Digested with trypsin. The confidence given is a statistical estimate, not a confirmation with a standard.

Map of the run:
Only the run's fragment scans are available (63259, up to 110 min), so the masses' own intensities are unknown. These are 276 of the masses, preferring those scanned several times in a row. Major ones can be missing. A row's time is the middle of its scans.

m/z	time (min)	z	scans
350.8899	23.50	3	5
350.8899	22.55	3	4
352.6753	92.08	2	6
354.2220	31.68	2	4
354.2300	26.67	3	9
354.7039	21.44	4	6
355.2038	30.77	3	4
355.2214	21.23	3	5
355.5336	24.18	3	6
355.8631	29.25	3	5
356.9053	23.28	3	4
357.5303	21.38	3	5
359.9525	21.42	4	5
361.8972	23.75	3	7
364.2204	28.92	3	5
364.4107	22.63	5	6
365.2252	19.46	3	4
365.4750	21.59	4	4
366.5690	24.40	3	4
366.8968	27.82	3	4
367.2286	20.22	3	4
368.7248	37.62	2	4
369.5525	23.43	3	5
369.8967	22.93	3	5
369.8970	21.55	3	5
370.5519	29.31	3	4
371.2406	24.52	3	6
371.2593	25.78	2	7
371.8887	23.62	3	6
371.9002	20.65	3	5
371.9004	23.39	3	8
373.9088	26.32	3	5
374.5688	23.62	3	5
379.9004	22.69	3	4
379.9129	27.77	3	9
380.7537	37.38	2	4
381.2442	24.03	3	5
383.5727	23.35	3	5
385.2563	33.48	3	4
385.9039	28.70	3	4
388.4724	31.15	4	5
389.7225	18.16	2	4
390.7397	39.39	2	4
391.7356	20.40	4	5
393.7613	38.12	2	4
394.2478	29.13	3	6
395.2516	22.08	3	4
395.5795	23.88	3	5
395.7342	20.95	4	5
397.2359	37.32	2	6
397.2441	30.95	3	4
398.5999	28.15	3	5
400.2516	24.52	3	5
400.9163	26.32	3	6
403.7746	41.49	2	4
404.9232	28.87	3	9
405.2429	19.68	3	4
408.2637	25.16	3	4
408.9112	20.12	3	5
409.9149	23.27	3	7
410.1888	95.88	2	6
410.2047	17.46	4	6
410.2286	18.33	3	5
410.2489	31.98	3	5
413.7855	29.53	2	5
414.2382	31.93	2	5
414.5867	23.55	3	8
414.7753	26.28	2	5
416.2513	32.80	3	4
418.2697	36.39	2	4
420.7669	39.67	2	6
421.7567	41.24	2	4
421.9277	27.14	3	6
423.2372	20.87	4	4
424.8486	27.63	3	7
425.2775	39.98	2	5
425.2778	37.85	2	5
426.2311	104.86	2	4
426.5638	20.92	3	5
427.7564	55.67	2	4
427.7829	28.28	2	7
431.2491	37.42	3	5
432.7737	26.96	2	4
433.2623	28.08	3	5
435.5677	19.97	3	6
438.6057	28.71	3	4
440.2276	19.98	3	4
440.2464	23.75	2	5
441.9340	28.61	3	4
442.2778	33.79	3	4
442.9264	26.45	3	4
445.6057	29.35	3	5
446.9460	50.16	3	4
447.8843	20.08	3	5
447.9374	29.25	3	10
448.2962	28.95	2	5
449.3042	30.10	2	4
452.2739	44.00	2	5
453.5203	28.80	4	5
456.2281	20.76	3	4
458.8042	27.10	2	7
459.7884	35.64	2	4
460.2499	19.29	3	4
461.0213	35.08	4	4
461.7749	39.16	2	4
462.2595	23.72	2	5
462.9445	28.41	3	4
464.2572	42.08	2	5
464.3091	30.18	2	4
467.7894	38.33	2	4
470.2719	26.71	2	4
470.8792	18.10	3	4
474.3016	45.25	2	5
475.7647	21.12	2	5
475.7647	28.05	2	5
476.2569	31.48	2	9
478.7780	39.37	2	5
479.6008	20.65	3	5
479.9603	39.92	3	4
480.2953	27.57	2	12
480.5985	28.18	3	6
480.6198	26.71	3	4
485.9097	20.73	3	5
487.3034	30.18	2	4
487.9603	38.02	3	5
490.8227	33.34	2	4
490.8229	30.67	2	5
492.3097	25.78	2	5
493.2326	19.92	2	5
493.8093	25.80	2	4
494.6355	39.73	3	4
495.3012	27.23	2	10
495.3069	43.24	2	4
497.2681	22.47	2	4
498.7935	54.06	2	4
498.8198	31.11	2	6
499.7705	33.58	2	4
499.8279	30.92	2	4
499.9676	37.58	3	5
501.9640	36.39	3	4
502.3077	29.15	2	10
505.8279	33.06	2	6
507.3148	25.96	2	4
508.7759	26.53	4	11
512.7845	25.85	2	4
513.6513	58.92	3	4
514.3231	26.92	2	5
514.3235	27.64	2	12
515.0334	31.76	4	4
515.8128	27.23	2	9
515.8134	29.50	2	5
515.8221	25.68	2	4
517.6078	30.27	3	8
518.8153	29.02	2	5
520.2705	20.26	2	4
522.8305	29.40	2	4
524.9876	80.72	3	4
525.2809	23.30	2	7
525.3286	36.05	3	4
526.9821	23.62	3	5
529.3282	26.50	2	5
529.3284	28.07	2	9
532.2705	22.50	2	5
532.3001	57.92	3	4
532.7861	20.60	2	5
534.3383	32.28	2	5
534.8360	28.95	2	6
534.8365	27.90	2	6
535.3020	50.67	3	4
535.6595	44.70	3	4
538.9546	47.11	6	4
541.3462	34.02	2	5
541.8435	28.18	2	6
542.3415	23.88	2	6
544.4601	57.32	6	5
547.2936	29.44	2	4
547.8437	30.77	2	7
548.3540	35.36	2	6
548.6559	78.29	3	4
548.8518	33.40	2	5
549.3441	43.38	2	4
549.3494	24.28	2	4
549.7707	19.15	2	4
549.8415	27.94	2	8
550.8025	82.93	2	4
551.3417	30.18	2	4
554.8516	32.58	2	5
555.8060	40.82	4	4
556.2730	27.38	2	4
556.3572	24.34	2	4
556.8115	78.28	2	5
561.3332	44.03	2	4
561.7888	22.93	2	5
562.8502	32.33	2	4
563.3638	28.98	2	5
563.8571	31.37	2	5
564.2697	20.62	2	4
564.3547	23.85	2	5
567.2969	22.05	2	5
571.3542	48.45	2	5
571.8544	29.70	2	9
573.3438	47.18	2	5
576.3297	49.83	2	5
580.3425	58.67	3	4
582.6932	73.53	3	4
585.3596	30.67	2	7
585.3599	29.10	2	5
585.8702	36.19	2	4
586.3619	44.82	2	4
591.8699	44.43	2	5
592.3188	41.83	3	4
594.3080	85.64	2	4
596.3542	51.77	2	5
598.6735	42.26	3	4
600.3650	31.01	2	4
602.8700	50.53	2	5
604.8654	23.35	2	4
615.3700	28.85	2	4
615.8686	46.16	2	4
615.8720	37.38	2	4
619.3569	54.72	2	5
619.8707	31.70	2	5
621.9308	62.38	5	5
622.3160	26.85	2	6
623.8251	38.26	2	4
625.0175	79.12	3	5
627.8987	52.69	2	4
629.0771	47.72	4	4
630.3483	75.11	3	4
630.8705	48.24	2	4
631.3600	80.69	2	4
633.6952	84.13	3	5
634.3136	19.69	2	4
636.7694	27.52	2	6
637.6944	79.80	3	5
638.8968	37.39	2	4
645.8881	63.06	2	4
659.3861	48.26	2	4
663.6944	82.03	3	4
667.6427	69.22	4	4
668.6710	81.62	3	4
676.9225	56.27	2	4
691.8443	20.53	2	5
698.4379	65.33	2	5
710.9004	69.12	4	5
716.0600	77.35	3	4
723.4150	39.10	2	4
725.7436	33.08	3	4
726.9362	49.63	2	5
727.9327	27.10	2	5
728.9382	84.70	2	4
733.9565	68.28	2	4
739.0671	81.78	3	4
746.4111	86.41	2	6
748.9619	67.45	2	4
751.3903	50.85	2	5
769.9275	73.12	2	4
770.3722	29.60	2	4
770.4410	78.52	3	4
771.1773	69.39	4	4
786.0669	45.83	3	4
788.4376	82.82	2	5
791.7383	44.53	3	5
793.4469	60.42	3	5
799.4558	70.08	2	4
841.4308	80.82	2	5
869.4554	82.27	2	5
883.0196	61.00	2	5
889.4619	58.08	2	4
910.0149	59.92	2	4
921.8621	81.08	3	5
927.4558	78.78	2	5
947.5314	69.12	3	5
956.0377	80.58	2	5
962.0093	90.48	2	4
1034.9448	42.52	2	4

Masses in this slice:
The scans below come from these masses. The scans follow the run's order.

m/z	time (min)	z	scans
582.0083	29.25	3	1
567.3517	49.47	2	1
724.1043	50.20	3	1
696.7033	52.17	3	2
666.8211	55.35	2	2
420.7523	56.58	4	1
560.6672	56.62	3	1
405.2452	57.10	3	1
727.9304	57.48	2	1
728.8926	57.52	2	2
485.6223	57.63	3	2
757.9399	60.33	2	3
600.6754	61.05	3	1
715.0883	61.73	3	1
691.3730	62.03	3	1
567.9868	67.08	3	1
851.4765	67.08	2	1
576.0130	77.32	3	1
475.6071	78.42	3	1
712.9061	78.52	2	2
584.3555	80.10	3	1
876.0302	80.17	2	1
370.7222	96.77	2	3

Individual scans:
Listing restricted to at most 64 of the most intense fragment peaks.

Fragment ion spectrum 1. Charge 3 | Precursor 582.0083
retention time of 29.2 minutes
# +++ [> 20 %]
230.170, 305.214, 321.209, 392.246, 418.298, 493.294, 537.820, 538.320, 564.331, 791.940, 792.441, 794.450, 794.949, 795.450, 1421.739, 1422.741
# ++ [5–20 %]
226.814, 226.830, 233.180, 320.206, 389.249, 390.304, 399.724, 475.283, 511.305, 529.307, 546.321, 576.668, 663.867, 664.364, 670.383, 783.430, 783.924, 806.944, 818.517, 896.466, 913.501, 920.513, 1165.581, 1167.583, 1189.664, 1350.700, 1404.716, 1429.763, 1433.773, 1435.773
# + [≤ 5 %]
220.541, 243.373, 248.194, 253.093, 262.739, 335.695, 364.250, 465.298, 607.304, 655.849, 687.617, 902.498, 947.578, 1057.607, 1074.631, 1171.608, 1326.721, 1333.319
First choice: [TMTpro]-IHDQQGGPK[TMTpro]R
Posterior probability: 0.90
Ion assignments:
ion	m/z
y5+	818.517
y7+	1074.631
y7++	537.820
y8+	1189.664
y9+	1326.721
y9++	663.867
b1+	418.298
b3+	670.383
b3++	335.695
b4++	399.724
y7-NH3+	1057.607
y7-NH3++	529.307
a1+	390.304
whole tag	305.214
y7++ isotope	538.320
y9++ isotope	664.364

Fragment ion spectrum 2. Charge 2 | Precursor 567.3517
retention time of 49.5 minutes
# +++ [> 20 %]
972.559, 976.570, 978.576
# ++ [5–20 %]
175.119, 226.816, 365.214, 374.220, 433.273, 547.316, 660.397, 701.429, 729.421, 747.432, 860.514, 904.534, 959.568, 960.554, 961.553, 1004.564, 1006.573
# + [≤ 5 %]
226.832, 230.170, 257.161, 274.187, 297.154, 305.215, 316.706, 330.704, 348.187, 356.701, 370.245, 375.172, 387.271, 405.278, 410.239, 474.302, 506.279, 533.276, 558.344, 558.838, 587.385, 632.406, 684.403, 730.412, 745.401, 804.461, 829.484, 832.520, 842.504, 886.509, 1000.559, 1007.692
First choice: [TMTpro]-QNLSIVR
Posterior probability: 0.50
Other contenders: [TMTpro]-QNISLVR (0.50)
Leucine and isoleucine cannot be told apart here.
Ion assignments (best match):
ion	m/z
y1+	175.119
y2+	274.187
y3+	387.271
y4+	474.302
y5+	587.385
y6+	701.429
b1+	433.273
b2+	547.316
b3+	660.397
b4+	747.432
b5+	860.514
y2-NH3+	257.161
y3-NH3+	370.245
y6-NH3+	684.403
b4-H2O+	729.421
b5-H2O+	842.504
a1+	405.278
a3+	632.406
a5+	832.520
prec-H2O++	558.344
prec-NH3++	558.838
whole tag	305.215

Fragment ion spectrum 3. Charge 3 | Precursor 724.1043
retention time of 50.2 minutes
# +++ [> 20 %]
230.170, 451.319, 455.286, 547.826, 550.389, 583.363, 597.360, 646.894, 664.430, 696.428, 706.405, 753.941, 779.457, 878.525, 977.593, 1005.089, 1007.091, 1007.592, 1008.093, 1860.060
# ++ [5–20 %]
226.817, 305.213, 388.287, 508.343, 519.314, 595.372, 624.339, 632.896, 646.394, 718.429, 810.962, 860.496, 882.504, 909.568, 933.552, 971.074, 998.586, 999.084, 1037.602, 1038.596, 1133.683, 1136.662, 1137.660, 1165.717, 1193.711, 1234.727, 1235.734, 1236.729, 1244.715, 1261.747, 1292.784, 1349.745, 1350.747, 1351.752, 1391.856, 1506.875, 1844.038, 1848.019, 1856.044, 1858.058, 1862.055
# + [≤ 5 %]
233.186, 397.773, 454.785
First choice: [TMTpro]-GK[TMTpro]DQGVVVN[Deamidated]NVK[TMTpro]
Posterior probability: 0.99
Ion assignments:
ion	m/z
y1+	451.319
y2+	550.389
y3+	664.430
y4+	779.457
y5+	878.525
y6+	977.593
y8+	1133.683
y9+	1261.747
b2++	397.773
b3+	909.568
b3++	455.286
b4++	519.314
b5++	547.826
b6+	1193.711
b6++	597.360
b7+	1292.784
b7++	646.894
b8+	1391.856
b8++	696.428
b9+	1506.875
b9++	753.941
b10++	810.962
b11++	860.496
y9-NH3+	1244.715
a6+	1165.717
prec-NH3+++	718.429
whole tag	305.213

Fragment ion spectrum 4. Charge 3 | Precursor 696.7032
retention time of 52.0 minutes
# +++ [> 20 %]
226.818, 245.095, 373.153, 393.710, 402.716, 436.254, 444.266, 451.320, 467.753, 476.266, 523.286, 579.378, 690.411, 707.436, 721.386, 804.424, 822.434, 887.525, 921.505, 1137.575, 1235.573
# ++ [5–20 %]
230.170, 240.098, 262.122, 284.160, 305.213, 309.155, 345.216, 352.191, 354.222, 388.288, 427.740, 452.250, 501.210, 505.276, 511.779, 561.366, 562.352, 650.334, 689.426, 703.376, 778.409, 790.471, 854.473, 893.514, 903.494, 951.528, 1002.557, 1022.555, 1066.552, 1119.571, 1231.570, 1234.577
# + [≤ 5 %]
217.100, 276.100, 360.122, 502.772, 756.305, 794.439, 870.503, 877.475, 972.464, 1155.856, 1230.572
First choice: [TMTpro]-MSPTTVTDPM[Oxidation]QQK[TMTpro]
Posterior probability: 0.99
Ion assignments:
ion	m/z
y1+	451.320
y2+	579.378
y3+	707.436
y3++	354.222
y4+	854.473
y4++	427.740
y5+	951.528
y5++	476.266
y6+	1066.552
b1+	436.254
b2+	523.286
b4+	721.386
b5+	822.434
b6+	921.505
b7+	1022.555
b8+	1137.575
y2-H2O+	561.366
y2-NH3+	562.352
y3-H2O+	689.426
y3-NH3+	690.411
y4-CH4SO+	790.471
y5-CH4SO+	887.525
y5-CH4SO++	444.266
y5-NH3++	467.753
y6-CH4SO+	1002.557
b2-H2O+	505.276
b4-H2O+	703.376
b5-H2O+	804.424
b6-H2O+	903.494
b8-H2O+	1119.571
a5+	794.439
a6+	893.514
int(PM[Oxidation]-CO)	217.100
int(PM[Oxidation])	245.095
int(M[Oxidation]Q)	276.100
int(DPM[Oxidation])	360.122
int(PM[Oxidation]Q)	373.153
int(PM[Oxidation]QQ)	501.210
whole tag	305.213

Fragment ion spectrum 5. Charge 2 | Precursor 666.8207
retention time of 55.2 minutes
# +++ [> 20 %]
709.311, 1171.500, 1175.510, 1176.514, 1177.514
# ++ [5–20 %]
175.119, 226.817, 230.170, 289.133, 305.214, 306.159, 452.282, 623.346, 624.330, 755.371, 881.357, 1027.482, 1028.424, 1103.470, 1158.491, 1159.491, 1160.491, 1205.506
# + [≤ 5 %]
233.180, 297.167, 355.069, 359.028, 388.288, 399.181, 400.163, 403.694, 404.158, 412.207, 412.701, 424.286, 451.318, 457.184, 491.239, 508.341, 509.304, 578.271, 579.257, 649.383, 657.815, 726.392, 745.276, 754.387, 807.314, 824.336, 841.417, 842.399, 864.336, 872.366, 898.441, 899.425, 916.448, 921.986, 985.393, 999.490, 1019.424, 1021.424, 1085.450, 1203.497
First choice: [TMTpro]-FGN[Deamidated]MSGQMR
Posterior probability: 0.99
Ion assignments:
ion	m/z
y1+	175.119
y2+	306.159
y4+	491.239
y5+	578.271
y6+	709.311
y7+	824.336
y8+	881.357
b1+	452.282
b2+	509.304
b3+	624.330
b4+	755.371
b5+	842.399
b6+	899.425
b7+	1027.482
y2-NH3+	289.133
y7-NH3+	807.314
y7-NH3++	404.158
y8-NH3+	864.336
a1+	424.286
a7+	999.490
prec-H2O++	657.815
whole tag	305.214

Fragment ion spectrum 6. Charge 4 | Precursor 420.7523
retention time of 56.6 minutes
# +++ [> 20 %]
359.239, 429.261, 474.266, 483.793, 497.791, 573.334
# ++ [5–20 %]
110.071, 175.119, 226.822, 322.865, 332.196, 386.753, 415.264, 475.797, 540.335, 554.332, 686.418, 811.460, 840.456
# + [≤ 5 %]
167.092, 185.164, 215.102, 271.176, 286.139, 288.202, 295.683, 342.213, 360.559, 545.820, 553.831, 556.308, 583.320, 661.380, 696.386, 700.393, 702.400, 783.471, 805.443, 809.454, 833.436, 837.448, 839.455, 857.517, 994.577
First choice: [TMTpro]-ERPIGHLVDALR
Posterior probability: 0.99
Ion assignments:
ion	m/z
y1+	175.119
y2+	288.202
y3+	359.239
y4+	474.266
y5+	573.334
y6+	686.418
y10++	545.820
b2++	295.683
b5+	857.517
b5++	429.261
b6+	994.577
b6++	497.791
b6+++	332.196
b7++	554.332
b9++	661.380
y2-NH3+	271.176
y3-NH3+	342.213
y5-NH3+	556.308
b4-NH3+	783.471
int(VD)	215.102
int(VDA)	286.139
immonium H	110.071

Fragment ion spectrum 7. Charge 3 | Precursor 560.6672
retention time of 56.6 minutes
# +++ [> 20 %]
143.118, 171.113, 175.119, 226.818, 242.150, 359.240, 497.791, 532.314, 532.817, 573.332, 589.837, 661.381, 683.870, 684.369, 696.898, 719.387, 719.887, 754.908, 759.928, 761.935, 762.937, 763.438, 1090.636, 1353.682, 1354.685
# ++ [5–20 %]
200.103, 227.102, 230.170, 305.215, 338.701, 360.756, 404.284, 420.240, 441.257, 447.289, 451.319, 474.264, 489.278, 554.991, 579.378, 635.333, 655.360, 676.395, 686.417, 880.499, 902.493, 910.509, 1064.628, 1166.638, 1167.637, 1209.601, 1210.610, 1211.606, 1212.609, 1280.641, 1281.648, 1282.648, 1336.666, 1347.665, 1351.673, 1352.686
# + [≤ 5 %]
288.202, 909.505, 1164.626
The same neutral mass as scan 6, at another charge and at about the same time. Recurring here: that scan's b6++, b9++, y1+, y2+, y3+, y4+, y5+ and y6+.
First choice: [TMTpro]-ERPIGHLVDALR
Posterior probability: 0.98
Ion assignments:
ion	m/z
y1+	175.119
y2+	288.202
y3+	359.240
y4+	474.264
y5+	573.332
y6+	686.417
y8+	880.499
y10+	1090.636
b6++	497.791
b9++	661.381
b10++	696.898
b6-NH3++	489.278
prec-NH3+++	554.991
whole tag	305.215

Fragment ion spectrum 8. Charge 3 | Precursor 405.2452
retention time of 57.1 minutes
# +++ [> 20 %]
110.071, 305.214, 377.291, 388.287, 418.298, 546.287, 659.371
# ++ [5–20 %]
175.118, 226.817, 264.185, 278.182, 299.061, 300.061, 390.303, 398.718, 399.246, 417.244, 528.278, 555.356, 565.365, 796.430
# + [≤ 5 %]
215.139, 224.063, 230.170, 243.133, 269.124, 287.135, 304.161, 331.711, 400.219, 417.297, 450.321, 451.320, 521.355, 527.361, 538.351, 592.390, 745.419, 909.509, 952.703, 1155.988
First choice: [TMTpro]-IHLELER
Posterior probability: 0.99
Ion assignments:
ion	m/z
y1+	175.118
y2+	304.161
y3+	417.244
y4+	546.287
y5+	659.371
y6+	796.430
y6++	398.718
b1+	418.298
b2+	555.356
b2++	278.182
b4++	399.246
y2-NH3+	287.135
y3-NH3+	400.219
y4-H2O+	528.278
a1+	390.303
a2+	527.361
int(LE-CO)	215.139
int(LE)	243.133
immonium H	110.071
whole tag	305.214

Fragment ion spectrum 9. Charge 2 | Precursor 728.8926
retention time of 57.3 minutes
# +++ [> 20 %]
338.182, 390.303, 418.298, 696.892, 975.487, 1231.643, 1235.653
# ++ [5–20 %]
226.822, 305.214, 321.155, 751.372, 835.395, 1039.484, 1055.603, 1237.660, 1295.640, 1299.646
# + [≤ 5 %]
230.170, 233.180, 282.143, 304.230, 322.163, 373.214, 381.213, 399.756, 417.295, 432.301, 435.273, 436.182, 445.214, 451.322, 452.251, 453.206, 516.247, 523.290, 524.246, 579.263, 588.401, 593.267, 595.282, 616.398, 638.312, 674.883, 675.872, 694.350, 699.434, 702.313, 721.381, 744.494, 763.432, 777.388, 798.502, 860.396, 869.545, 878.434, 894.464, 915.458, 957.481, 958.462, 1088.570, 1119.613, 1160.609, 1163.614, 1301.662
First choice: [TMTpro]-IPTM[Oxidation]VAADYR
Posterior probability: 0.99
Ion assignments:
ion	m/z
y2+	338.182
y3+	453.206
y4+	524.246
y5+	595.282
y6+	694.350
y9+	1039.484
b1+	418.298
b3+	616.398
b4+	763.432
y2-NH3+	321.155
y3-NH3+	436.182
y7-CH4SO+	777.388
y8-CH4SO+	878.434
y9-CH4SO+	975.487
b4-CH4SO+	699.434
b5-CH4SO+	798.502
b6-CH4SO+	869.545
b8-CH4SO+	1055.603
a1+	390.303
a3+	588.401
prec-CH4SO++	696.892
int(PTM[Oxidation]V)	445.214
int(PTM[Oxidation]VA)	516.247
whole tag	305.214

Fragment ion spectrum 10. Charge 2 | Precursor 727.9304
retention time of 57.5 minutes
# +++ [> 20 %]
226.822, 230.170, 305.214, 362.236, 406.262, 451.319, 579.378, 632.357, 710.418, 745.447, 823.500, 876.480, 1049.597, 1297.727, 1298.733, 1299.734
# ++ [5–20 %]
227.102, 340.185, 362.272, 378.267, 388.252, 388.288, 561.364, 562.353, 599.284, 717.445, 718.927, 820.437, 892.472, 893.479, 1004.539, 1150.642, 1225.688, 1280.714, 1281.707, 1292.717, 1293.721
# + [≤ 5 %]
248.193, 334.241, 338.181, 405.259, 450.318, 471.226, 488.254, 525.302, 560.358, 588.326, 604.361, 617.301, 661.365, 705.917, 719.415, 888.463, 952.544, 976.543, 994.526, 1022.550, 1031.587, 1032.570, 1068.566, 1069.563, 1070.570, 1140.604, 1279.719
First choice: [TMTpro]-TPELMQK[TMTpro]
Posterior probability: 0.99
Ion assignments:
ion	m/z
y1+	451.319
y2+	579.378
y3+	710.418
y4+	823.500
y5+	952.544
y6+	1049.597
y6++	525.302
b1+	406.262
b3+	632.357
b4+	745.447
b5+	876.480
b6+	1004.539
y2-H2O+	561.364
y2-NH3+	562.353
y6-H2O+	1031.587
y6-NH3+	1032.570
a1+	378.267
a3+	604.361
a4+	717.445
a6+	976.543
prec-H2O++	718.927
prec-NH3++	719.415
int(PE)	227.102
int(PEL)	340.185
int(PELM)	471.226
int(PELMQ)	599.284
whole tag	305.214

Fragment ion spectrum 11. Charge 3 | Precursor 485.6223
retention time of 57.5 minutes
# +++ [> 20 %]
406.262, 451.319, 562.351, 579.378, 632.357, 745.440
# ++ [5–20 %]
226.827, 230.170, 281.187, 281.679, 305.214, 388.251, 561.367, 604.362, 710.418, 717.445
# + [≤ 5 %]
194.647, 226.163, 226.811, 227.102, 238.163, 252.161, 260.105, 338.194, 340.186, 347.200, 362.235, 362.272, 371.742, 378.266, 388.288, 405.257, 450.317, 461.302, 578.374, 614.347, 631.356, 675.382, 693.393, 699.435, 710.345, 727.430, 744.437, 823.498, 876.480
The same neutral mass as scan 10, in a different charge state and at about the same time. Shared peaks include that scan's b1+, b3+, b4+, b5+, y1+, y2+, y3+ and y4+.
First choice: [TMTpro]-TPELMQK[TMTpro]
Posterior probability: 0.99
Ion assignments:
ion	m/z
y1+	451.319
y1++	226.163
y2+	579.378
y3+	710.418
y4+	823.498
b1+	406.262
b3+	632.357
b4+	745.440
b5+	876.480
y2-H2O+	561.367
y2-NH3+	562.351
y2-NH3++	281.679
y3-NH3+	693.393
y3-NH3++	347.200
b3-H2O+	614.347
b4-H2O+	727.430
a1+	378.266
a3+	604.362
a4+	717.445
int(PE)	227.102
int(MQ)	260.105
int(PEL)	340.186
whole tag	305.214

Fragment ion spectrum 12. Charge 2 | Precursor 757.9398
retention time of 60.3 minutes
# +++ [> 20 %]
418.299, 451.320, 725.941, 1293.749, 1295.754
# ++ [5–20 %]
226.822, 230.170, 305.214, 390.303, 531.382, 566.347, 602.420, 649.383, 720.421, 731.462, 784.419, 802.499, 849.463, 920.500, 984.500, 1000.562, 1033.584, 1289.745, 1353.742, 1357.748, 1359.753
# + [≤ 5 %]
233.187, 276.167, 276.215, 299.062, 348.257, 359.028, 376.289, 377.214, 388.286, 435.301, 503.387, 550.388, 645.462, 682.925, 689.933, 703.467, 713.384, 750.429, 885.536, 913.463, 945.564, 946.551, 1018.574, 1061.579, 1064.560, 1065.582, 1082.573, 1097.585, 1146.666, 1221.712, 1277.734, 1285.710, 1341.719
First choice: [TMTpro]-LIAEAM[Oxidation]DK[TMTpro]
Posterior probability: 0.99
Ion assignments:
ion	m/z
y1+	451.320
y2+	566.347
y3+	713.384
y4+	784.419
y5+	913.463
y6+	984.500
y7+	1097.585
b1+	418.299
b2+	531.382
b3+	602.420
b4+	731.462
b5+	802.499
b7+	1064.560
y3-CH4SO+	649.383
y4-CH4SO+	720.421
y5-CH4SO+	849.463
y6-CH4SO+	920.500
y7-CH4SO+	1033.584
b6-CH4SO+	885.536
b7-CH4SO+	1000.562
a1+	390.303
a2+	503.387
a4+	703.467
prec-CH4SO++	725.941
whole tag	305.214

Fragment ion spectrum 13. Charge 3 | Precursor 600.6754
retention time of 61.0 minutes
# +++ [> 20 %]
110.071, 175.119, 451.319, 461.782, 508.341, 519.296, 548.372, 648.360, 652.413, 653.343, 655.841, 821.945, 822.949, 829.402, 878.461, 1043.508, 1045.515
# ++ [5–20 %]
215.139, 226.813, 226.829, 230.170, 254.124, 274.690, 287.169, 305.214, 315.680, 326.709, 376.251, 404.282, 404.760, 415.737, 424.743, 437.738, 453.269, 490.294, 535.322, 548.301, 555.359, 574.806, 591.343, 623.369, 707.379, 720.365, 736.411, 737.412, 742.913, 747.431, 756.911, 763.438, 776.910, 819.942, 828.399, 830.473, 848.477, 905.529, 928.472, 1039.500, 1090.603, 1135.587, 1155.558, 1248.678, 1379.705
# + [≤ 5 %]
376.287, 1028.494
First choice: [TMTpro]-VMIDN[Deamidated]NRPPAVLR
Posterior probability: 0.99
Ion assignments:
ion	m/z
y1+	175.119
y5+	555.359
y6+	652.413
y6++	326.709
y7++	404.760
y8++	461.782
y9++	519.296
b1+	404.282
b2+	535.322
b4+	763.438
b5+	878.461
b7++	574.806
b10++	707.379
b11++	756.911
y8-NH3+	905.529
y8-NH3++	453.269
y10-NH3+	1135.587
y11-NH3+	1248.678
y12-NH3+	1379.705
a1+	376.287
whole tag	305.214

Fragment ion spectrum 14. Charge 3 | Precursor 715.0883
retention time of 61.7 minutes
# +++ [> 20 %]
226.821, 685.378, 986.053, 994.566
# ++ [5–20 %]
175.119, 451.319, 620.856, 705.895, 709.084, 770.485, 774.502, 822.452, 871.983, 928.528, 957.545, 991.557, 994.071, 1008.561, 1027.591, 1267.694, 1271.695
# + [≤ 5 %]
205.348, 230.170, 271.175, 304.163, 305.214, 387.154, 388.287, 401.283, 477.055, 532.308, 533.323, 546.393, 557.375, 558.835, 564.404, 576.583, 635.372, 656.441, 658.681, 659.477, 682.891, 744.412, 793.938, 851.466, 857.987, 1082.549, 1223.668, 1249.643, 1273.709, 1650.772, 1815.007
First choice: [TMTpro]-KLLDEGRAGENVGVLLR
Posterior probability: 0.50
Other contenders: K[TMTpro]LLDEGRAGENVGVLLR (0.45)
The doubt is over which residue is modified.
Ion assignments (best match):
ion	m/z
y1+	175.119
y3+	401.283
y5+	557.375
y6+	656.441
y7+	770.485
y10+	1027.591
y12++	620.856
y13++	685.378
b2+	546.393
b3+	659.477
b4+	774.502
b7++	558.835
b11++	744.412
b12++	793.938
b13++	822.452
b14++	871.983
b15++	928.528
y2-NH3+	271.175
y12-NH3+	1223.668
prec-H2O+++	709.084
whole tag	305.214

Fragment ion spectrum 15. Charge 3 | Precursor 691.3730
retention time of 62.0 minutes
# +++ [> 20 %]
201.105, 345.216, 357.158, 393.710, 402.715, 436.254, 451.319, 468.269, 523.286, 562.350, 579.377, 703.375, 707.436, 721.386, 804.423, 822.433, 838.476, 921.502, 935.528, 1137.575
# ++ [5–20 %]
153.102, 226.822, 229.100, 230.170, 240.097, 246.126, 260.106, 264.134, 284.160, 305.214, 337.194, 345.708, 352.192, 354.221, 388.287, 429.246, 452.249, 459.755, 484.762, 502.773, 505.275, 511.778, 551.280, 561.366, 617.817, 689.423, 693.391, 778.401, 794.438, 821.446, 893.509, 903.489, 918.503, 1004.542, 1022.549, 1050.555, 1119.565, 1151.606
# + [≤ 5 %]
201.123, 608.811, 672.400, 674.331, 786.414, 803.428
Compared with scan 4, this peptide measures about 15.99 Da lighter. The peaks in common include that scan's b5+, b6+, b7+, b8+, y1+, y2+, y3+ and y3++. Moved by the same mass, divided by the ion's charge: that scan's y4+ to 838.476, y5+ to 935.528, y5++ to 468.269, y6+ to 1050.555.
First choice: [TMTpro]-MSPTTVTDPMQQK[TMTpro]
Posterior probability: 0.99
Ion assignments:
ion	m/z
y1+	451.319
y2+	579.377
y3+	707.436
y3++	354.221
y4+	838.476
y5+	935.528
y5++	468.269
y6+	1050.555
y7+	1151.606
b1+	436.254
b2+	523.286
b4+	721.386
b5+	822.433
b6+	921.502
b7+	1022.549
b8+	1137.575
y2-H2O+	561.366
y2-NH3+	562.350
y3-H2O+	689.423
y3-NH3++	345.708
y4-NH3+	821.446
y5-NH3+	918.503
y5-NH3++	459.755
b2-H2O+	505.275
b4-H2O+	703.375
b5-H2O+	804.423
b6-H2O+	903.489
b7-H2O+	1004.542
b8-H2O+	1119.565
a4+	693.391
a5+	794.438
a6+	893.509
int(PM-CO)	201.105
int(TV)	201.123
int(PM)	229.100
int(MQ)	260.106
int(PMQ)	357.158
whole tag	305.214

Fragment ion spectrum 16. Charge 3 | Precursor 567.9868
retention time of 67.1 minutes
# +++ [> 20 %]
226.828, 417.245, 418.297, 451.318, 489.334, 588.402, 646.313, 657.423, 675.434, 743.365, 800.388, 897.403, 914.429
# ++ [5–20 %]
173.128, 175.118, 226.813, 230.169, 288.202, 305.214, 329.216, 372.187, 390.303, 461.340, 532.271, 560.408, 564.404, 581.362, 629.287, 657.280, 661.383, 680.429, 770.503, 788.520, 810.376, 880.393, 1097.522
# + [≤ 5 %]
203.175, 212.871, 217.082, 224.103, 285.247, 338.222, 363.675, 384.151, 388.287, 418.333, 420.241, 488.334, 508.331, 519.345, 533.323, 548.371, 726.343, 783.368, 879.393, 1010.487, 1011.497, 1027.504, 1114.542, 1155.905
First choice: [TMTpro]-LAVSLNGPNDEIR
Posterior probability: 0.99
Ion assignments:
ion	m/z
y1+	175.118
y2+	288.202
y3+	417.245
y4+	532.271
y5+	646.313
y6+	743.365
y6++	372.187
y7+	800.388
y8+	914.429
y10+	1114.542
b1+	418.297
b2+	489.334
b3+	588.402
b4+	675.434
b5+	788.520
y5-NH3+	629.287
y6-NH3+	726.343
y6-NH3++	363.675
y7-NH3+	783.368
y8-NH3+	897.403
y9-NH3+	1010.487
y10-NH3+	1097.522
b4-H2O+	657.423
b5-H2O+	770.503
a1+	390.303
a2+	461.340
a3+	560.408
int(GPND)	384.151
whole tag	305.214

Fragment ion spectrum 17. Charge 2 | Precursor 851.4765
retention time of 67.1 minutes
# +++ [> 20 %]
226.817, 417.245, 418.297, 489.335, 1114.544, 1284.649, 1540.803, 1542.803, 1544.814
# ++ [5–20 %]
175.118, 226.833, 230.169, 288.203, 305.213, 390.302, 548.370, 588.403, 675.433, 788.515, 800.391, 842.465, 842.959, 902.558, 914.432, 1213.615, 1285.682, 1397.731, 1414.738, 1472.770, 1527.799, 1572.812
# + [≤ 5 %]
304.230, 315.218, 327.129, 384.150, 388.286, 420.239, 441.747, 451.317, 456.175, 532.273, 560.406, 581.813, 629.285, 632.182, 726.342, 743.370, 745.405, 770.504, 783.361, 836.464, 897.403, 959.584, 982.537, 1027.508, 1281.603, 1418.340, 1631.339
The same neutral mass as scan 16, in a different charge state and at about the same time. The peaks in common include scan 16's y1+, y2+, y3+, y4+, y6+, y7+, y8+ and y10+.
First choice: [TMTpro]-LAVSLNGPNDEIR
Posterior probability: 0.99
Ion assignments:
ion	m/z
y1+	175.118
y2+	288.203
y3+	417.245
y4+	532.273
y6+	743.370
y7+	800.391
y8+	914.432
y9+	1027.508
y10+	1114.544
y11+	1213.615
y12+	1284.649
b1+	418.297
b2+	489.335
b3+	588.403
b4+	675.433
b5+	788.515
b6+	902.558
b7+	959.584
b11+	1414.738
y5-NH3+	629.285
y6-NH3+	726.342
y7-NH3+	783.361
y8-NH3+	897.403
b5-H2O+	770.504
b11-NH3+	1397.731
a1+	390.302
a3+	560.406
prec-H2O++	842.465
prec-NH3++	842.959
int(PND)	327.129
int(GPND)	384.150
whole tag	305.213

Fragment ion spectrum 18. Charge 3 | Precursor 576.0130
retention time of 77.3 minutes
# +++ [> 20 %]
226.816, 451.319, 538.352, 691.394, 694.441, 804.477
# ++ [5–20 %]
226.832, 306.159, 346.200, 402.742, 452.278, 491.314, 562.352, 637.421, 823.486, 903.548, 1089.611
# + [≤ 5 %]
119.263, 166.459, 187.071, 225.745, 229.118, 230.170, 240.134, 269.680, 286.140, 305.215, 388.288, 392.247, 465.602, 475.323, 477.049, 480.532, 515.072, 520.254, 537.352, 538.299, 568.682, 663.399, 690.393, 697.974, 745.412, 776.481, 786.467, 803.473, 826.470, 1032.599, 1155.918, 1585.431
First choice: [TMTpro]-SVAELVEGVSK[TMTpro]
Posterior probability: 0.99
Ion assignments:
ion	m/z
y1+	451.319
y2+	538.352
y2++	269.680
y3+	637.421
y4+	694.441
y5+	823.486
b1+	392.247
b2+	491.314
b3+	562.352
b4+	691.394
b5+	804.477
b6+	903.548
b7+	1032.599
b8+	1089.611
b5-H2O+	786.467
a4+	663.399
a5+	776.481
int(EG)	187.071
int(VE)	229.118
int(VEG)	286.140
whole tag	305.215

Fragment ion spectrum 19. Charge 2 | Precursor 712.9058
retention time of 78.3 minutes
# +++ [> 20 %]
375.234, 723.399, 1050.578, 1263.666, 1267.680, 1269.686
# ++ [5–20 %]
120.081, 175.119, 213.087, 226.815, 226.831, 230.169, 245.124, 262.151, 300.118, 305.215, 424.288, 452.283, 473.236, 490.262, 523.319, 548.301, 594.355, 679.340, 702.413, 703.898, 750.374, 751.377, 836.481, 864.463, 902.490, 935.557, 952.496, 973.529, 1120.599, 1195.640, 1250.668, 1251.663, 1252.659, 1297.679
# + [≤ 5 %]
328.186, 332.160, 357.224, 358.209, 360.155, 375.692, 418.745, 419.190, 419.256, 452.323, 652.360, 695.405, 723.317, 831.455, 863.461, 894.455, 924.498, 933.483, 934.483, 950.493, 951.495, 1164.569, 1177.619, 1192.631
First choice: [TMTpro]-FAAEIVDISR
Posterior probability: 0.99
Ion assignments:
ion	m/z
y1+	175.119
y2+	262.151
y3+	375.234
y4+	490.262
y6+	702.413
y7+	831.455
y8+	902.490
y9+	973.529
b1+	452.283
b2+	523.319
b3+	594.355
b4+	723.399
b5+	836.481
b6+	935.557
b7+	1050.578
y2-NH3+	245.124
y3-H2O+	357.224
y3-NH3+	358.209
y4-NH3+	473.236
a1+	424.288
a4+	695.405
prec-H2O++	703.898
int(IVD)	328.186
immonium F	120.081
whole tag	305.215

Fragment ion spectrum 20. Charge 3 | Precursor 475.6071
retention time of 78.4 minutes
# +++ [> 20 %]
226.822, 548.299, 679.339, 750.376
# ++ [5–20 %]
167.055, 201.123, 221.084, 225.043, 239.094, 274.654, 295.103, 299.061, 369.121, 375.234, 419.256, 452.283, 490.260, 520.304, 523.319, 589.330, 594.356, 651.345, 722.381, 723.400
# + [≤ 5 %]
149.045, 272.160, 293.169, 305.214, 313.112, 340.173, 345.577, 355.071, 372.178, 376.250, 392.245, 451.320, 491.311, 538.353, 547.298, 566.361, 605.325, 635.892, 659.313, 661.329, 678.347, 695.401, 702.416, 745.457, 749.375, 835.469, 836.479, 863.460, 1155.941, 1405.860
The same neutral mass as scan 19, at another charge and at about the same time. Recurring here: scan 19's b1+, b2+, b3+, b4+, b5+, y3+, y4+ and y6+.
First choice: [TMTpro]-FAAEIVDISR
Posterior probability: 0.99
Ion assignments:
ion	m/z
y3+	375.234
y4+	490.260
y5+	589.330
y6+	702.416
b1+	452.283
b2+	523.319
b3+	594.356
b4+	723.400
b5+	836.479
a3+	566.361
a4+	695.401
whole tag	305.214

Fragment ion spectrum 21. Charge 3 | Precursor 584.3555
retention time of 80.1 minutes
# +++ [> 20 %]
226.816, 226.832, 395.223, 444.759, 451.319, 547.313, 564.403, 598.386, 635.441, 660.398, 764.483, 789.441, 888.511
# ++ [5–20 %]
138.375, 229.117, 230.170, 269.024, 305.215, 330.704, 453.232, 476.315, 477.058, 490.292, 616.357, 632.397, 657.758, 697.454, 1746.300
First choice: [TMTpro]-NAGIEVVEALK[TMTpro]
Posterior probability: 0.99
Ion assignments:
ion	m/z
y1+	451.319
y2+	564.403
y3+	635.441
y4+	764.483
b2+	490.292
b3+	547.313
b4+	660.398
b5+	789.441
b6+	888.511
int(EV)	229.117
whole tag	305.215

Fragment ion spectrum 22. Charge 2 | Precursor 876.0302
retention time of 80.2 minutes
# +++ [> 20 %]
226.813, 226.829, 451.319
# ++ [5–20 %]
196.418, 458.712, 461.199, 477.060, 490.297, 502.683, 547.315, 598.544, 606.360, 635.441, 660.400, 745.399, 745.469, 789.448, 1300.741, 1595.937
Same neutral mass as scan 21, in a different charge state and at about the same time. The peaks in common include that scan's b2+, b3+, b4+, b5+, y1+ and y3+.
First choice: [TMTpro]-NAGIEVVEALK[TMTpro]
Posterior probability: 0.99
Ion assignments:
ion	m/z
y1+	451.319
y3+	635.441
b2+	490.297
b3+	547.315
b4+	660.400
b5+	789.448
b10+	1300.741

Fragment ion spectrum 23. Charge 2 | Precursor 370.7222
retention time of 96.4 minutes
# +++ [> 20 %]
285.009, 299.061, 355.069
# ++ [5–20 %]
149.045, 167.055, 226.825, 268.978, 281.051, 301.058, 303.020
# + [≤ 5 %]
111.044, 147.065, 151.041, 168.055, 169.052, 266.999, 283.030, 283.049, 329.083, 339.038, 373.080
First choice: not identified

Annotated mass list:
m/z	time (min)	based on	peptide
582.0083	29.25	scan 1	[TMTpro]-IHDQQGGPK[TMTpro]R
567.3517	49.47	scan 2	[TMTpro]-QNLSIVR (I or L uncertain)
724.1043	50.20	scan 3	[TMTpro]-GK[TMTpro]DQGVVVN[Deamidated]NVK[TMTpro]
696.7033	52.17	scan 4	[TMTpro]-MSPTTVTDPM[Oxidation]QQK[TMTpro]
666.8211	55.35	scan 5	[TMTpro]-FGN[Deamidated]MSGQMR
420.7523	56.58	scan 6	[TMTpro]-ERPIGHLVDALR
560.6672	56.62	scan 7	[TMTpro]-ERPIGHLVDALR
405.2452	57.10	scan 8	[TMTpro]-IHLELER
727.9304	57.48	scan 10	[TMTpro]-TPELMQK[TMTpro]
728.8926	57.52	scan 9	[TMTpro]-IPTM[Oxidation]VAADYR
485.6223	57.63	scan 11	[TMTpro]-TPELMQK[TMTpro]
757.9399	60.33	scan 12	[TMTpro]-LIAEAM[Oxidation]DK[TMTpro]
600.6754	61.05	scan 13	[TMTpro]-VMIDN[Deamidated]NRPPAVLR
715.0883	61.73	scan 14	[TMTpro]-KLLDEGRAGENVGVLLR (site uncertain)
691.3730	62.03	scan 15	[TMTpro]-MSPTTVTDPMQQK[TMTpro]
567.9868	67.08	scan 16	[TMTpro]-LAVSLNGPNDEIR
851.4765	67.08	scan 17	[TMTpro]-LAVSLNGPNDEIR
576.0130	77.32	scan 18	[TMTpro]-SVAELVEGVSK[TMTpro]
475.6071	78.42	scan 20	[TMTpro]-FAAEIVDISR
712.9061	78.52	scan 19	[TMTpro]-FAAEIVDISR
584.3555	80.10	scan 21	[TMTpro]-NAGIEVVEALK[TMTpro]
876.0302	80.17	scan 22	[TMTpro]-NAGIEVVEALK[TMTpro]
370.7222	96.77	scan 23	unassigned